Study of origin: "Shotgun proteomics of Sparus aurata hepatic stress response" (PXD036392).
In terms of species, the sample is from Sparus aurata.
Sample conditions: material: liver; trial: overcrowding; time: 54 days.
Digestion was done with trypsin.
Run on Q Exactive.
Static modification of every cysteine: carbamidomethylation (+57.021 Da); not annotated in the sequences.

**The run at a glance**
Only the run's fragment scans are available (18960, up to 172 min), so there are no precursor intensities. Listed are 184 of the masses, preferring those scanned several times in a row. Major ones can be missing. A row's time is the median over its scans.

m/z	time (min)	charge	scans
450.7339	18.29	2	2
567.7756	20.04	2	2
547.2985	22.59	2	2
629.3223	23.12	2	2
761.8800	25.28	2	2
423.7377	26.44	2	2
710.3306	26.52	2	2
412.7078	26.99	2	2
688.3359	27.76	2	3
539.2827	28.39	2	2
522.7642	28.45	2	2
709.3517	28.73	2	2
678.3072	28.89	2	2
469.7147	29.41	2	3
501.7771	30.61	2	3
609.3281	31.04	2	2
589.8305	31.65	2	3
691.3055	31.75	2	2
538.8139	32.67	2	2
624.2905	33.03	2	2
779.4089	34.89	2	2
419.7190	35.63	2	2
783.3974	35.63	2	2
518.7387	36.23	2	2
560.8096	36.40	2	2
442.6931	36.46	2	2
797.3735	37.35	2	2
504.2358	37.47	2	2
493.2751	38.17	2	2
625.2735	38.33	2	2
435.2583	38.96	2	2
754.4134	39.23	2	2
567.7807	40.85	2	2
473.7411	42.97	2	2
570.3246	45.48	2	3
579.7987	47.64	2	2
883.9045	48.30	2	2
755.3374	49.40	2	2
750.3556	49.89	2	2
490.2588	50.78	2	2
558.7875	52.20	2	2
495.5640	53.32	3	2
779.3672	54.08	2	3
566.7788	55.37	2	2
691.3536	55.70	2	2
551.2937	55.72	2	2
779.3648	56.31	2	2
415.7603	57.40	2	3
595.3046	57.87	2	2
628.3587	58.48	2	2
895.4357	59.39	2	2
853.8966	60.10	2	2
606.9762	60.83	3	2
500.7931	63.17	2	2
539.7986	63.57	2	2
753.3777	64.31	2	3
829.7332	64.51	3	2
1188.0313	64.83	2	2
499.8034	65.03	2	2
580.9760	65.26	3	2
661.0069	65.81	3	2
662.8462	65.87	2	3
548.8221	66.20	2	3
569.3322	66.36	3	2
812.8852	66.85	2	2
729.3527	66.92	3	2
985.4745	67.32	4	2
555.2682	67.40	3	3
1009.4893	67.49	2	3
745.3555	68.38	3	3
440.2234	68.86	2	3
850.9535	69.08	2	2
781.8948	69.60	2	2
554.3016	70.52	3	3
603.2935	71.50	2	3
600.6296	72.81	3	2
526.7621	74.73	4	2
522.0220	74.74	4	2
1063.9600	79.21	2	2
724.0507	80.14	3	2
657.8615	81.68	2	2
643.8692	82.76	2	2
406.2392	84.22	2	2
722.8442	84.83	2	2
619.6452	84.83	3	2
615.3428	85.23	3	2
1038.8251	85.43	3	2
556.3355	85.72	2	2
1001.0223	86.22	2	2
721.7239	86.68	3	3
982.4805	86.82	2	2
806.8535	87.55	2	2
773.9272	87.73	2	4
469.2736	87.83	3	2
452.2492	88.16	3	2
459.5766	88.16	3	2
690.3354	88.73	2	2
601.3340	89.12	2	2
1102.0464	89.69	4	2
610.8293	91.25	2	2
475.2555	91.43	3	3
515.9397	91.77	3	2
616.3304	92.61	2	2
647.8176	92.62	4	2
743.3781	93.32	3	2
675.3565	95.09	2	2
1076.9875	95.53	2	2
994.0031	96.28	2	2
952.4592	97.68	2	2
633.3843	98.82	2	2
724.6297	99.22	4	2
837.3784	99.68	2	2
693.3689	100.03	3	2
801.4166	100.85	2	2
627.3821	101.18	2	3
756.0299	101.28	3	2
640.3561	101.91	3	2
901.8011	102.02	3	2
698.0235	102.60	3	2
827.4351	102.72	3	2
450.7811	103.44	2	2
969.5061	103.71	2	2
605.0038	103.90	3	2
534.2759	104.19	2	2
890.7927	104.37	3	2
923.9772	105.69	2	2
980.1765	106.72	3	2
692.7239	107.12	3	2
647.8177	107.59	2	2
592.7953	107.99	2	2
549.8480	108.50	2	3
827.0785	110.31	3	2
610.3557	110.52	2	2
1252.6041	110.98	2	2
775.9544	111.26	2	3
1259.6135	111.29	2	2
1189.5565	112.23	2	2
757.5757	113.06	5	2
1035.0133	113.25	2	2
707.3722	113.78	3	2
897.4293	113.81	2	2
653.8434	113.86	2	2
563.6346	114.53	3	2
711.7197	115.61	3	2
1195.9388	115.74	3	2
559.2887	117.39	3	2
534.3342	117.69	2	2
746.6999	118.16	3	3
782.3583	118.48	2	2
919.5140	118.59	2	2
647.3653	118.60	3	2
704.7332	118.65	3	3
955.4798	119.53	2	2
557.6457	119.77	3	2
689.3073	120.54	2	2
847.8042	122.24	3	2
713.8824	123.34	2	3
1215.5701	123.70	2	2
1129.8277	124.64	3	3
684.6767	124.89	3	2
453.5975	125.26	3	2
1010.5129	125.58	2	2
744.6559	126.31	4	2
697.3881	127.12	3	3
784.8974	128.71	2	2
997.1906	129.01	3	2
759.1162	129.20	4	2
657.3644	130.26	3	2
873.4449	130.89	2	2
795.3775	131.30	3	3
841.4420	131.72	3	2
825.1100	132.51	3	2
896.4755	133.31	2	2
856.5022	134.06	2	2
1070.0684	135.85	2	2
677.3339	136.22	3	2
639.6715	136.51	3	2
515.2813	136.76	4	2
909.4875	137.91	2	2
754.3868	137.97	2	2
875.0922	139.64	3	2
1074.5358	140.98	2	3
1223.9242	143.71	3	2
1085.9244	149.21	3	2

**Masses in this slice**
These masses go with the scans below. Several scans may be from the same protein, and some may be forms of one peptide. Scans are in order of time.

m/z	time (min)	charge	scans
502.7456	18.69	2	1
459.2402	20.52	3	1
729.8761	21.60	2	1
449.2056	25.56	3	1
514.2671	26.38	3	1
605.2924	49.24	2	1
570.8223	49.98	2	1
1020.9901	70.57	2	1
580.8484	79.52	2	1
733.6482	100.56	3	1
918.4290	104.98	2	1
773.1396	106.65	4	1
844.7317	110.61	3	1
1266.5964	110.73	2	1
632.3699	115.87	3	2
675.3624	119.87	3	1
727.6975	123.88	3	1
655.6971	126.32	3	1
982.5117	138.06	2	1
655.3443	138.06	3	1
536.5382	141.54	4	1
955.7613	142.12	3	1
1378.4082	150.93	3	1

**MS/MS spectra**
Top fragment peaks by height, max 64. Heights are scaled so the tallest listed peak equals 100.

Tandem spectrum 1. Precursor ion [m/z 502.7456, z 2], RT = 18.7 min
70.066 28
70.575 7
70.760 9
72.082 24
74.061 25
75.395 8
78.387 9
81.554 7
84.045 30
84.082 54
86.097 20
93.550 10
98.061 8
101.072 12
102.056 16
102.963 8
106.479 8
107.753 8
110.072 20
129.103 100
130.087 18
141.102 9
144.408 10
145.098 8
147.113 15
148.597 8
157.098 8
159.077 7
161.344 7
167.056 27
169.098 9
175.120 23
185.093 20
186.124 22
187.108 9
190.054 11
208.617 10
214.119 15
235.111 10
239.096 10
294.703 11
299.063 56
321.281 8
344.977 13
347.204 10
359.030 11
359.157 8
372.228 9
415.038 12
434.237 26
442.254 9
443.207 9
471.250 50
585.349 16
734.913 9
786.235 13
Fragment ions: none made
Ranking: unassigned

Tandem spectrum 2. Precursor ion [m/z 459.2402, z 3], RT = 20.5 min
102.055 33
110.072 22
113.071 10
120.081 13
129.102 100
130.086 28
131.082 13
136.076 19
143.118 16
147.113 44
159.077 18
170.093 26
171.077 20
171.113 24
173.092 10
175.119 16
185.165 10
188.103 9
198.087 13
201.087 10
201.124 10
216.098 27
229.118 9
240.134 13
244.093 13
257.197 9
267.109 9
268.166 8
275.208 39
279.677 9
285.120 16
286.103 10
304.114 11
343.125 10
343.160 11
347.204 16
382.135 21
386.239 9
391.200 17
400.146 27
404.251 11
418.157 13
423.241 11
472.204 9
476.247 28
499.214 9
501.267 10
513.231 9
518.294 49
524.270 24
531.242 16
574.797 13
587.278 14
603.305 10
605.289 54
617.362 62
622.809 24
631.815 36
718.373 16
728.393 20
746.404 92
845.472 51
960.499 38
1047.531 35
Fragment ions: 147.113 -> y_1 +K, 275.208 -> y_2 +K, 404.251 -> y_3 +E, 518.294 -> y_4 +N, 617.362 -> y_5 +V, 746.404 -> y_6 +E, 845.472 -> y_7 +V, 423.241 -> y_7 2+, 960.499 -> y_8 +D, 1047.531 -> y_9 +S, 524.270 -> y_9 2+, 574.797 -> y_10 2+ +T, 603.305 -> y_11 2+ +G, 631.815 -> y_12 2+ +G, 171.113 -> b_2 +IG, 531.242 -> b_6, 129.102 -> y_1-H2O, 130.086 -> y_1-NH3, 257.197 -> y_2-H2O, 386.239 -> y_3-H2O, 501.267 -> y_4-NH3, 728.393 -> y_6-H2O, 622.809 -> y_12-H2O 2+, 513.231 -> b_6-H2O, 143.118 -> a_2, 131.082 -> int GT-CO, 159.077 -> int GT, 198.087 -> int GGT-H2O, 201.124 -> int VE-CO, 216.098 -> int GGT, 229.118 -> int VE, 244.093 -> int NE, 286.103 -> int TSD-H2O, 304.114 -> int TSD, 343.160 -> int EVN, 472.204 -> int EVNE, 102.055 -> immonium E
Ranking:
  IGGTSDVEVNEKK (confidence 0.99)
Protein: 60 kDa heat shock protein, mitochondrial (HSPD1, A0A671YK64)

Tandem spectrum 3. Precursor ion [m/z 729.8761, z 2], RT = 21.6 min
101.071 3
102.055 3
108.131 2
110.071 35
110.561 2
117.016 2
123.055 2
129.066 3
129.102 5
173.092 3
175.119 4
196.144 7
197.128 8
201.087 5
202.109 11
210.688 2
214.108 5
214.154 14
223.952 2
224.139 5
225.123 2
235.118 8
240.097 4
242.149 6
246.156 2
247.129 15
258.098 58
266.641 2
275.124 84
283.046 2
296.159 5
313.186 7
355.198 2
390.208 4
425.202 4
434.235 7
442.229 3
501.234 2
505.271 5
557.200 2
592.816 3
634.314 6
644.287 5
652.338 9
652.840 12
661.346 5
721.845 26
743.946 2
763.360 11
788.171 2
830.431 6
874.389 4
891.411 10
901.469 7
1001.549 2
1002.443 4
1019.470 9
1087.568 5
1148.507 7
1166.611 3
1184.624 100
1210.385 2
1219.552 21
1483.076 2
Fragment ions: 175.119 -> y_1 +R, 390.208 -> y_4 +GGT, 830.431 -> y_8, 901.469 -> y_9 +A, 1087.568 -> y_11 +SV, 1184.624 -> y_12 +P, 592.816 -> y_12 2+, 661.346 -> y_13 2+ +H, 275.124 -> b_2 +HH, 442.229 -> y_9-H2O 2+, 1166.611 -> y_12-H2O, 652.338 -> y_13-H2O 2+, 247.129 -> a_2, 235.118 -> int HP, 355.198 -> int PSVA, 102.055 -> immonium E, 110.071 -> immonium H, 652.840 -> y_13-H2O 2+ isotope
Ranking:
  HHPSVAPTLEGGTR (confidence 0.99)
Protein: Electron transfer flavoprotein-ubiquinone oxidoreductase (ETFDH, A0A671VQ53)
Likely co-fragmented peptide: QLAEQQEEASTAR [z=2] - 242.149 -> b_2, 246.156 -> y_2, 313.186 -> b_3, 434.235 -> y_4, 505.271 -> y_5, 634.314 -> y_6, 763.360 -> y_7, 891.411 -> y_8, 1019.470 -> y_9, 1148.507 -> y_10, 1219.552 -> y_11

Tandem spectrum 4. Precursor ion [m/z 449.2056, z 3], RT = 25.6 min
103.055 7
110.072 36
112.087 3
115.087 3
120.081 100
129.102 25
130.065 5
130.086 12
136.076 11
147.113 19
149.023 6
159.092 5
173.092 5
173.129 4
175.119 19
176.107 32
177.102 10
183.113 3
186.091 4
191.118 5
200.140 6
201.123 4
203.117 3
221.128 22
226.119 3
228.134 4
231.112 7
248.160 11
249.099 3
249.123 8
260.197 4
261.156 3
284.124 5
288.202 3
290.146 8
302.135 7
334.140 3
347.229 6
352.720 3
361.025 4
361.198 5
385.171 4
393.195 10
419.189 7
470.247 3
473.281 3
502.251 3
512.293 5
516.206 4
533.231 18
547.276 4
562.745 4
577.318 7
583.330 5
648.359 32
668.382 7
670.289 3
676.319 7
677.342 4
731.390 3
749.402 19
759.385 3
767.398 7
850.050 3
Fragment ions: 175.119 -> y_1 +R, 290.146 -> y_2 +D, 419.189 -> y_3 +E, 533.231 -> y_4 +N, 670.289 -> y_5 +H, 361.198 -> b_3 +GFR, 547.276 -> b_4 +W, 676.319 -> b_5 +E, 516.206 -> y_4-NH3, 562.745 -> y_8-NH3 2+, 177.102 -> a_2, 110.072 -> immonium H, 112.087 -> immonium R-NH3, 120.081 -> immonium F, 159.092 -> immonium W
Ranking:
  GFRWEHNEDR (confidence 0.99)
Protein: Transaldolase (TALDO1, A0A671TRA6)

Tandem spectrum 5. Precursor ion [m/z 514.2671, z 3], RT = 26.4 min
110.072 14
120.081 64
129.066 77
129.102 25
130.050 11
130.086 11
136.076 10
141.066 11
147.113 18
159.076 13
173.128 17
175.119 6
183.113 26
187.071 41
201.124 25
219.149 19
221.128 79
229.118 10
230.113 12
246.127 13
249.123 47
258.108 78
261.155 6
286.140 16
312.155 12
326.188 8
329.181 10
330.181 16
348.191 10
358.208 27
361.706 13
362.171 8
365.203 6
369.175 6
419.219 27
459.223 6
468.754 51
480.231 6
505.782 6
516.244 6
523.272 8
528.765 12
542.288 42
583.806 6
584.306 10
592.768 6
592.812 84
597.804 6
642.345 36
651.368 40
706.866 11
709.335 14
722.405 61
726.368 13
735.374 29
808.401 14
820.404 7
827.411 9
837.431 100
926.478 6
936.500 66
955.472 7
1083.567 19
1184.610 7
Fragment ions: 147.113 -> y_1 +K, 261.155 -> y_2 +N, 358.208 -> y_3 +P, 651.368 -> y_5 +HR, 326.188 -> y_5 2+, 722.405 -> y_6 +A, 361.706 -> y_6 2+, 837.431 -> y_7 +D, 419.219 -> y_7 2+, 936.500 -> y_8 +V, 468.754 -> y_8 2+, 1083.567 -> y_9 +F, 542.288 -> y_9 2+, 1184.610 -> y_10 +T, 592.812 -> y_10 2+, 642.345 -> y_11 2+ +V, 706.866 -> y_12 2+ +E, 735.374 -> y_13 2+ +G, 129.066 -> b_2 +AG, 258.108 -> b_3 +E, 129.102 -> y_1-H2O, 130.086 -> y_1-NH3, 820.404 -> y_7-NH3, 583.806 -> y_10-H2O 2+, 726.368 -> y_13-H2O 2+, 230.113 -> a_3, 159.076 -> int GE-CO, 173.128 -> int VT-CO, 183.113 -> int VT-H2O, 187.071 -> int GE, 201.124 -> int VT, 221.128 -> int TF-CO, 229.118 -> int EV, 249.123 -> int TF, 286.140 -> int GEV, 330.181 -> int VTF-H2O, 348.191 -> int VTF, 362.171 -> int FVD, 365.203 -> int AHR, 480.231 -> int DAHR, 110.072 -> immonium H, 120.081 -> immonium F
Ranking:
  AGEVTFVDAHRPNK (confidence 0.99)
Protein: Serine/arginine-rich splicing factor 5 (srsf5a, A0A671YNW8)

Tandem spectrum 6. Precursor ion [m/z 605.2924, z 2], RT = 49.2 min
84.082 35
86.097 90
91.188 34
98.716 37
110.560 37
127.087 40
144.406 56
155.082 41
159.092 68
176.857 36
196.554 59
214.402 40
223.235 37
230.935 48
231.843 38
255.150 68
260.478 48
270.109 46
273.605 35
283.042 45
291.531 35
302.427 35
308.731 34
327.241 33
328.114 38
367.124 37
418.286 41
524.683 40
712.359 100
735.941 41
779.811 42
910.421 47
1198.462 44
Fragment ions: 712.359 -> y_6, 155.082 -> b_2 +GP, 270.109 -> b_3 +D, 367.124 -> b_4-H2O, 127.087 -> a_2, 328.114 -> int PDD, 86.097 -> immonium L/I
Ranking:
  GPDDLYTVSSR (confidence 0.90)
Protein: Ig-like domain-containing protein (LOC115590457, A0A671UTS9)

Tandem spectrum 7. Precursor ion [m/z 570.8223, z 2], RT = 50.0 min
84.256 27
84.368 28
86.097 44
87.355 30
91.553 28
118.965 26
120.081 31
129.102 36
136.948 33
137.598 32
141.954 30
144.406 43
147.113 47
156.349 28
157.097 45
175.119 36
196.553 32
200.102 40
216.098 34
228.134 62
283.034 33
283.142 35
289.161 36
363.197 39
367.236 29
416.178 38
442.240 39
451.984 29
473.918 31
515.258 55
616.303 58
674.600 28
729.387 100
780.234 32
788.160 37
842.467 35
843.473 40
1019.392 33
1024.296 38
Fragment ions: 175.119 -> y_1 +R, 289.161 -> y_2 +N, 515.258 -> y_4 +PE, 616.303 -> y_5 +T, 729.387 -> y_6 +L, 842.467 -> y_7 +L, 157.097 -> b_2 +VG, 228.134 -> b_3 +A, 129.102 -> a_2, 200.102 -> int GAA, 86.097 -> immonium L/I
Ranking:
  VGAALLTPENR (confidence 0.99)
Protein: Cytidine deaminase (CDA, A0A671WMM7)

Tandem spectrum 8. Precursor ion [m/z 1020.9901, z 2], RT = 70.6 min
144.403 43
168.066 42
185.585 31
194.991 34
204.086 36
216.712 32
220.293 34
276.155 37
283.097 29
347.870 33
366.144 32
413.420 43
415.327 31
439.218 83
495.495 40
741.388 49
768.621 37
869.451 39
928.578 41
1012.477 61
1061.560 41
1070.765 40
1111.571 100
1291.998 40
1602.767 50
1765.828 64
Fragment ions: 276.155 -> y_2 +EK, 439.218 -> y_3 +Y, 741.388 -> b_7, 869.451 -> b_8 +Q, 1111.571 -> b_10 +LE, 1602.767 -> b_15, 1765.828 -> b_16 +Y, 1012.477 -> p-NH3 2+
Ranking:
  RAAEIAEQLESTTSDYEK (confidence 0.90)
Protein: 60 kDa heat shock protein, mitochondrial (HSPD1, A0A671YK64)

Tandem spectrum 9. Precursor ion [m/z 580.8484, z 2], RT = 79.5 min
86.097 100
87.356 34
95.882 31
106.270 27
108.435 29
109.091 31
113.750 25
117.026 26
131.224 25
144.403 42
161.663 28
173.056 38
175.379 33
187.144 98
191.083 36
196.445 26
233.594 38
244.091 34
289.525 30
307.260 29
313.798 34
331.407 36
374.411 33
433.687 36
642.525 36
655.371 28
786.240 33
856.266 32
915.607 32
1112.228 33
Fragment ions: 173.056 -> b_2 +GD, 86.097 -> immonium L/I
Ranking:
  GDISLKLSTVK (confidence 0.60)
Protein: a variant or close relative of Ig-like domain-containing protein (LOC115590457, A0A671UTS9), if the peptide is right

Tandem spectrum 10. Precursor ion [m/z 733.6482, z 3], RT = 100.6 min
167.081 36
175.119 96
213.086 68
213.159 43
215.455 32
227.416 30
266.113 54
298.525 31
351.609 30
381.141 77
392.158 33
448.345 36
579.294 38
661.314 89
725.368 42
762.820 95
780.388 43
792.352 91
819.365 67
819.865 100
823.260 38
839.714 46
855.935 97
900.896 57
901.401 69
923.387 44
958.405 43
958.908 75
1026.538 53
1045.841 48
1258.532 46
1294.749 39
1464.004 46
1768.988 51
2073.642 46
Fragment ions: 175.119 -> y_1 +R, 661.314 -> y_5, 792.352 -> y_6 +M, 923.387 -> y_7 +M, 762.820 -> y_12 2+, 819.365 -> y_13 2+ +L, 900.896 -> y_14 2+ +Y, 958.405 -> y_15 2+ +D, 266.113 -> b_3-H2O, 381.141 -> b_4-H2O, 901.401 -> b_8-NH3, 1258.532 -> b_11-H2O, 213.086 -> int PD, 819.865 -> y_13 2+ isotope, 958.908 -> y_15 2+ isotope
Ranking:
  EGPDYLSRDENMMDELER (confidence 0.90)
Protein: Phosphorylase b kinase regulatory subunit (PHKB, A0A671TP95)

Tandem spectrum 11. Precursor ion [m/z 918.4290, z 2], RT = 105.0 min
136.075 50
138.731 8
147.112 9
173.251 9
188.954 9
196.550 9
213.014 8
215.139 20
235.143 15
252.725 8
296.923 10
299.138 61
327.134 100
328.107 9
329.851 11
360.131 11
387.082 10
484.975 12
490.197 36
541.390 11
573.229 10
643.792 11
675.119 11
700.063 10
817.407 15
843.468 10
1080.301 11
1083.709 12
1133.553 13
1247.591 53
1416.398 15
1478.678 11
Fragment ions: 147.112 -> y_1 +K, 817.407 -> y_7, 1247.591 -> y_11, 327.134 -> b_2 +YY, 490.197 -> b_3 +Y, 299.138 -> a_2, 136.075 -> immonium Y
Ranking:
  YYYVPADFVEAEQNK (confidence 0.90)
Protein: Phosphorylase b kinase regulatory subunit (PHKB, A0A671TP95)

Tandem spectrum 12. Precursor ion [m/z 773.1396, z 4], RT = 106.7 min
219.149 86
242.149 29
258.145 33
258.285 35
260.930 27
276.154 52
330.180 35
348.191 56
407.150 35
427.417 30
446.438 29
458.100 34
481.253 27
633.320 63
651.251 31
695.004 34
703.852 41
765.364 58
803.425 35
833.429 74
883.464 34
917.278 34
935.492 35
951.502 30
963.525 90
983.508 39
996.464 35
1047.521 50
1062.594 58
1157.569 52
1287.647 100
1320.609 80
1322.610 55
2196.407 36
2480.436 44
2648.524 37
Fragment ions: 276.154 -> y_2 +EK, 633.320 -> y_6, 803.425 -> y_8 +AV, 1287.647 -> y_14, 1047.521 -> y_22 2+, 1157.569 -> y_24 2+ +GY, 348.191 -> b_3 +VFT, 833.429 -> b_8, 258.145 -> y_2-H2O, 703.852 -> y_15-H2O 2+, 330.180 -> b_3-H2O, 219.149 -> a_2, 242.149 -> int GAI
Ranking:
  VFTLDSLGYEAEVGAIHPGGTTAAVGGKDEK (confidence 0.90)
Protein: WD repeat domain 1 (WDR1, A0A671UFW9)

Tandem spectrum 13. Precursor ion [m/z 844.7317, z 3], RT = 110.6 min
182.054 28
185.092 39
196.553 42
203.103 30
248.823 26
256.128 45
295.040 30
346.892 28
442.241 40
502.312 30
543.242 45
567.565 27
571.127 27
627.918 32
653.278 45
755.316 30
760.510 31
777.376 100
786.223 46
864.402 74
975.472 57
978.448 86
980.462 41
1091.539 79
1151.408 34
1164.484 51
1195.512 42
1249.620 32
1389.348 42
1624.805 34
Fragment ions: 777.376 -> y_7, 978.448 -> y_9 +NS, 1091.539 -> y_10 +I, 203.103 -> b_2 +TT, 653.278 -> b_6, 1195.512 -> b_11, 185.092 -> b_2-H2O, 256.128 -> b_3-H2O, 543.242 -> int PSTQE
Ranking:
  TTATYDPSTQEFVINSPDFEAAK (confidence 0.90)
Protein: Acyl-coenzyme A oxidase (ACOX3, A0A671WKM5)

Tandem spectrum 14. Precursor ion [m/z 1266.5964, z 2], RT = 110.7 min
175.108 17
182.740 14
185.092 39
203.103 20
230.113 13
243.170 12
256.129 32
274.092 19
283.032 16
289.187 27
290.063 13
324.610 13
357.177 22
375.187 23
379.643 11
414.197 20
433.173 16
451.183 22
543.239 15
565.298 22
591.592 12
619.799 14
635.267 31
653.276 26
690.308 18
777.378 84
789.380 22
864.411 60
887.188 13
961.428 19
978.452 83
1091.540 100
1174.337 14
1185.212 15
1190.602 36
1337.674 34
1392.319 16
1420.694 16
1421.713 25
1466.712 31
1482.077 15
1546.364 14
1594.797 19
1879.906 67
The same neutral mass as scan 13, in a different charge state and at about the same time. Recurring here: scan 13's b_2, b_6, y_7, y_9 and y_10.
Fragment ions: 289.187 -> y_3 +AAK, 565.298 -> y_5 +FE, 777.378 -> y_7 +PD, 864.411 -> y_8 +S, 978.452 -> y_9 +N, 1091.540 -> y_10 +I, 1190.602 -> y_11 +V, 1337.674 -> y_12 +F, 1466.712 -> y_13 +E, 1879.906 -> y_17, 203.103 -> b_2 +TT, 375.187 -> b_4 +AT, 653.276 -> b_6 +YD, 961.428 -> y_9-NH3, 789.380 -> y_14-NH3 2+, 185.092 -> b_2-H2O, 256.129 -> b_3-H2O, 357.177 -> b_4-H2O, 635.267 -> b_6-H2O, 175.108 -> a_2, 230.113 -> int TQ, 414.197 -> int PSTQ, 451.183 -> int ATYD, 543.239 -> int PSTQE, 690.308 -> int PSTQEF
Ranking:
  TTATYDPSTQEFVINSPDFEAAK (confidence 0.99)
Protein: Acyl-coenzyme A oxidase (ACOX3, A0A671WKM5)

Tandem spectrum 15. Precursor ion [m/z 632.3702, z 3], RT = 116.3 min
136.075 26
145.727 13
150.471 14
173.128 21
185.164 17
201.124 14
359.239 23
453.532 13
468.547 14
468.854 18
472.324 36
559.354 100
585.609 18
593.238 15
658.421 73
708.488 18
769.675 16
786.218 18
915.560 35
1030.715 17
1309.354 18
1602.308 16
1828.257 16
Fragment ions: 359.239 -> y_3 +IAR, 472.324 -> y_4 +I, 559.354 -> y_5 +S, 658.421 -> y_6 +V, 915.560 -> y_9 +GSL, 173.128 -> int SL-CO, 201.124 -> int SL
Ranking:
  GKLPIVNEEGSLVSIIAR (confidence 0.90)
Protein: Inosine-5'-monophosphate dehydrogenase (IMPDH2, A0A671YW46)

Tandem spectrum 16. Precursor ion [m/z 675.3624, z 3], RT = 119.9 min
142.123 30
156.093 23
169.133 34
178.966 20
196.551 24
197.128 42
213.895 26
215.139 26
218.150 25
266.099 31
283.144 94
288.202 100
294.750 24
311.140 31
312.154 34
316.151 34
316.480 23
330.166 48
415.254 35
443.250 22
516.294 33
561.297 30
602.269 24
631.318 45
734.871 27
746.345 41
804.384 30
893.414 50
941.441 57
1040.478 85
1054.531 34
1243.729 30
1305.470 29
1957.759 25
Fragment ions: 288.202 -> y_2 +IR, 561.297 -> y_5 +GTD, 804.384 -> y_8 +GAD, 941.441 -> y_9 +H, 1054.531 -> y_10 +L, 734.871 -> y_14 2+, 215.139 -> b_2 +LT, 330.166 -> b_3 +D, 443.250 -> b_4 +I, 197.128 -> b_2-H2O, 312.154 -> b_3-H2O, 415.254 -> a_4, 316.151 -> int VSE
Ranking:
  LTDIIVSEVLHGADGTDIR (confidence 0.99)
Protein: N-acetyltaurine hydrolase (PTER, A0A671VWX0)

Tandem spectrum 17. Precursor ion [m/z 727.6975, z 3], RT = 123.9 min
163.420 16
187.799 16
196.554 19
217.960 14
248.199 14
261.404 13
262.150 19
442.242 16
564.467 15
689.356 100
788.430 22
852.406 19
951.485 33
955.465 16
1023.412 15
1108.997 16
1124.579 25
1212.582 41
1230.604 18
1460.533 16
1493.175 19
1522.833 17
Fragment ions: 262.150 -> y_2 +SR, 689.356 -> y_6, 788.430 -> y_7 +V, 951.485 -> y_8 +Y, 1230.604 -> b_11, 1212.582 -> b_11-H2O
Ranking:
  DTEEIRNTVATYVGELQSR (confidence 0.60)
Protein: Apolipoprotein Eb (apoeb, A0A2R2UKZ3), if the peptide is right

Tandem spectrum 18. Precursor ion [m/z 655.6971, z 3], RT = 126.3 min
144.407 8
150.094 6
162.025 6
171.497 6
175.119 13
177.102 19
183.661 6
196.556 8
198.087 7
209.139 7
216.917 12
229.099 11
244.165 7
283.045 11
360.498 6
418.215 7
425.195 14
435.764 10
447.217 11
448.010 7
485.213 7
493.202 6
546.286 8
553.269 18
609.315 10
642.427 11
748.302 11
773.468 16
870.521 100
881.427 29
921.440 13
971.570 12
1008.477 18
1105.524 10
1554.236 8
Fragment ions: 175.119 -> y_1 +R, 642.427 -> y_5, 773.468 -> y_6 +M, 870.521 -> y_7 +P, 435.764 -> y_7 2+, 971.570 -> y_8 +T, 425.195 -> b_4, 609.315 -> b_6 +IA, 881.427 -> b_10, 209.139 -> a_2, 229.099 -> int PM
Ranking:
  HVGMIAGGTGITPMLQLIR (confidence 0.90)
Protein: NADH-cytochrome b5 reductase (LOC115585987, A0A671VNW4)

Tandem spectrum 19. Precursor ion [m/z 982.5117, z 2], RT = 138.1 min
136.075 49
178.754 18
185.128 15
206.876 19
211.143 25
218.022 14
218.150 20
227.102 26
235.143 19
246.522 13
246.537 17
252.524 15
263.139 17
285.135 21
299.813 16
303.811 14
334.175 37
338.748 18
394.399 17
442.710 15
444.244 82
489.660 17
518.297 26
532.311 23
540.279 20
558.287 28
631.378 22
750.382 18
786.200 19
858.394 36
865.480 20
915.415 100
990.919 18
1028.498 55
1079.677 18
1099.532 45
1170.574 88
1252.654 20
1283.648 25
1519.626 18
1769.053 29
Fragment ions: 218.150 -> y_2 +AK, 444.244 -> y_4 +PE, 558.287 -> y_5 +N, 858.394 -> y_8 +GNE, 915.415 -> y_9 +G, 1028.498 -> y_10 +L, 1099.532 -> y_11 +A, 1170.574 -> y_12 +A, 1283.648 -> y_13 +L, 263.139 -> b_2 +YV, 334.175 -> b_3 +A, 865.480 -> b_8, 540.279 -> y_5-H2O, 235.143 -> a_2, 185.128 -> int LA, 227.102 -> int PE, 136.075 -> immonium Y
Ranking:
  YVAAYLLAALGGNENPEAK (confidence 0.99)
Protein: Large ribosomal subunit protein P2 (LOC115579752, A0A671TSZ7)

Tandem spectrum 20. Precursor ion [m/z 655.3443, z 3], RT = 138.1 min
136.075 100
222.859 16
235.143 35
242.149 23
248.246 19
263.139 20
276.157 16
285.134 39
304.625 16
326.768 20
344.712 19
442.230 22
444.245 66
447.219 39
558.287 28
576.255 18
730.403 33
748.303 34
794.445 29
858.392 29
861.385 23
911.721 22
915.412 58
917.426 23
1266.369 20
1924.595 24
Same neutral mass as scan 19, in a different charge state and at about the same time. Recurring here: scan 19's b_2, y_4, y_5, y_8 and y_9.
Fragment ions: 444.245 -> y_4, 558.287 -> y_5 +N, 858.392 -> y_8 +GNE, 915.412 -> y_9 +G, 263.139 -> b_2 +YV, 794.445 -> b_7, 235.143 -> a_2, 242.149 -> int VAA, 136.075 -> immonium Y
Ranking:
  YVAAYLLAALGGNENPEAK (confidence 0.90)
Protein: Large ribosomal subunit protein P2 (LOC115579752, A0A671TSZ7)

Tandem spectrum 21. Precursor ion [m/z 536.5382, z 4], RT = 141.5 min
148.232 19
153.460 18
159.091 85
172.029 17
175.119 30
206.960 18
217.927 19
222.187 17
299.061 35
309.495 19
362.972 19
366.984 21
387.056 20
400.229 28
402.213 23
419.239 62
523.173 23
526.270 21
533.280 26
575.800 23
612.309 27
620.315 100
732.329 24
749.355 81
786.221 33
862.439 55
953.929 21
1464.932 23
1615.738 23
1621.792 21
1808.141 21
Fragment ions: 175.119 -> y_1 +R, 419.239 -> y_3 +PF, 533.280 -> y_4 +N, 620.315 -> y_5 +S, 749.355 -> y_6 +E, 862.439 -> y_7 +L, 400.229 -> b_3 +RKD, 612.309 -> b_5 +PD, 402.213 -> y_3-NH3, 732.329 -> y_6-NH3, 526.270 -> b_9-H2O 2+, 575.800 -> b_10-H2O 2+, 159.091 -> immonium W
Ranking:
  RKDPDLWASVLLESNPFR (confidence 0.90)
Protein: Clathrin heavy chain (cltca, A0A671V0B5)

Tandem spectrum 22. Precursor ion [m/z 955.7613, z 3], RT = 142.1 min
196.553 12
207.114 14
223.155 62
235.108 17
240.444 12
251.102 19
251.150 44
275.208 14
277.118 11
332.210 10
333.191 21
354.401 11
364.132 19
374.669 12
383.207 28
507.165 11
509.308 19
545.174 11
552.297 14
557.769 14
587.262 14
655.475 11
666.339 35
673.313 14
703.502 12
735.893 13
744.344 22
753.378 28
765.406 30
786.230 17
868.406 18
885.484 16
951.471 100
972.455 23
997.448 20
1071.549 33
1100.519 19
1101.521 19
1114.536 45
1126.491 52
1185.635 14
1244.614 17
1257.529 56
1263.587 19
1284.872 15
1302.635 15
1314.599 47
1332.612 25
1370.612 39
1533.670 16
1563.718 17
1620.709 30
Fragment ions: 275.208 -> y_2 +KK, 509.308 -> y_4 +AY, 753.378 -> y_6 +ED, 868.406 -> y_7 +D, 997.448 -> y_8 +E, 1126.491 -> y_9 +E, 1257.529 -> y_10 +M, 1370.612 -> y_11 +L, 1533.670 -> y_12 +Y, 1620.709 -> y_13 +S, 251.150 -> b_2 +HI, 552.297 -> b_5 +LGM, 666.339 -> b_6 +N, 765.406 -> b_7 +V, 383.207 -> b_7 2+, 951.471 -> b_9 +AD, 1114.536 -> b_10 +Y, 557.769 -> b_10 2+, 1332.612 -> b_12 +MS, 1314.599 -> b_12-H2O, 223.155 -> a_2, 207.114 -> int AY-CO, 235.108 -> int AY, 251.102 -> int SY
Ranking:
  HILGMNVADYMSYLMEEDEDAYKK (confidence 0.99)
Protein: Large ribosomal subunit protein uL18 (RPL5, A0A671XQT6)

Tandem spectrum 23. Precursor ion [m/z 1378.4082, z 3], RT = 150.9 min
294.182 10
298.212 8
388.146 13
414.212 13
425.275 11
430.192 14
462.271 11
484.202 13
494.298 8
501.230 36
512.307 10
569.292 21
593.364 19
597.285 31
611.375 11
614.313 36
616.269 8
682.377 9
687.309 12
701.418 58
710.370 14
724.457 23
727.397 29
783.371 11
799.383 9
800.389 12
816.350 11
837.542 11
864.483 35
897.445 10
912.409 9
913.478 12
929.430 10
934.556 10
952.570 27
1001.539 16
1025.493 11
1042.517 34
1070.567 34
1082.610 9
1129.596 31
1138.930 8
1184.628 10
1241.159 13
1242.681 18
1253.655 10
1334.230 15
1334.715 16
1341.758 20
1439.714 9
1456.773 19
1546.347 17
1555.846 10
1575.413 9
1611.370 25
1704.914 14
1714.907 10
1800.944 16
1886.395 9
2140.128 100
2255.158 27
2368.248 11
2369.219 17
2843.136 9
Fragment ions: 701.418 -> y_7, 864.483 -> y_8 +Y, 1001.539 -> y_9 +H, 1129.596 -> y_11 +GA, 1242.681 -> y_12 +I, 1341.758 -> y_13 +V, 1456.773 -> y_14 +D, 1555.846 -> y_15 +V, 1800.944 -> y_18 +SSA, 2140.128 -> y_21 +PEL, 1070.567 -> y_21 2+, 2255.158 -> y_22 +D, 2368.248 -> y_23 +L, 1184.628 -> y_23 2+, 1241.159 -> y_24 2+ +L, 1546.347 -> y_30 2+, 298.212 -> b_3 +IIA, 614.313 -> b_6 +SDN, 727.397 -> b_7 +L, 913.478 -> b_8 +W, 1042.517 -> b_9 +E, 597.285 -> b_6-NH3, 710.370 -> b_7-NH3, 1025.493 -> b_9-NH3, 388.146 -> int ASDN, 414.212 -> int NLW, 425.275 -> int PITL, 430.192 -> int SDNL, 512.307 -> int PITLS, 611.375 -> int PITLSV
Ranking:
  IIASDNLWEPITLSVLLDPELSSAVDVIGAHYPGTVTVK (confidence 0.99)
Protein: Galactocerebrosidase (GALC, A0A671XEL4)

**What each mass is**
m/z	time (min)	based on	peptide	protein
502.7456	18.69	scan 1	not assigned	-
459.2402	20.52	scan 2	IGGTSDVEVNEKK	HSPD1
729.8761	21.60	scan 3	HHPSVAPTLEGGTR	ETFDH
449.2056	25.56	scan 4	GFRWEHNEDR	TALDO1
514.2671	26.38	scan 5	AGEVTFVDAHRPNK	srsf5a
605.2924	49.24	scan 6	GPDDLYTVSSR	Ig-like domain-containing protein (A0A671UTS9)
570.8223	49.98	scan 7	VGAALLTPENR	CDA
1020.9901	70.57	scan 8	RAAEIAEQLESTTSDYEK	HSPD1
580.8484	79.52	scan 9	GDISLKLSTVK (uncertain)	a variant or close relative of Ig-like domain-containing protein (A0A671UTS9), if the peptide is right
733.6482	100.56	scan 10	EGPDYLSRDENMMDELER	PHKB
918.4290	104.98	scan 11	YYYVPADFVEAEQNK	PHKB
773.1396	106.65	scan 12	VFTLDSLGYEAEVGAIHPGGTTAAVGGKDEK	WDR1
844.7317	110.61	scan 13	TTATYDPSTQEFVINSPDFEAAK	ACOX3
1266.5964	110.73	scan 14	TTATYDPSTQEFVINSPDFEAAK	ACOX3
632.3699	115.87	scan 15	GKLPIVNEEGSLVSIIAR	IMPDH2
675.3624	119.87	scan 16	LTDIIVSEVLHGADGTDIR	PTER
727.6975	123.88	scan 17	DTEEIRNTVATYVGELQSR (uncertain)	apoeb, if the peptide is right
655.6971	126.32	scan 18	HVGMIAGGTGITPMLQLIR	NADH-cytochrome b5 reductase (A0A671VNW4)
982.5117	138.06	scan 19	YVAAYLLAALGGNENPEAK	Large ribosomal subunit protein P2 (A0A671TSZ7)
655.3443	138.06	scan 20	YVAAYLLAALGGNENPEAK	Large ribosomal subunit protein P2 (A0A671TSZ7)
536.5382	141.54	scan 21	RKDPDLWASVLLESNPFR	cltca
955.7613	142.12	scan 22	HILGMNVADYMSYLMEEDEDAYKK	RPL5
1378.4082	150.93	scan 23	IIASDNLWEPITLSVLLDPELSSAVDVIGAHYPGTVTVK	GALC

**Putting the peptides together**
- Scans 2 and 8: 2 peptides of 60 kDa heat shock protein, mitochondrial (HSPD1, A0A671YK64). These scans cover residues 370-387 and 406-418 of its 579 residues.
- Scans 10 and 11: 2 peptides of Phosphorylase b kinase regulatory subunit (PHKB, A0A671TP95). These scans cover residues 429-443 and 770-787 of its 1113 residues.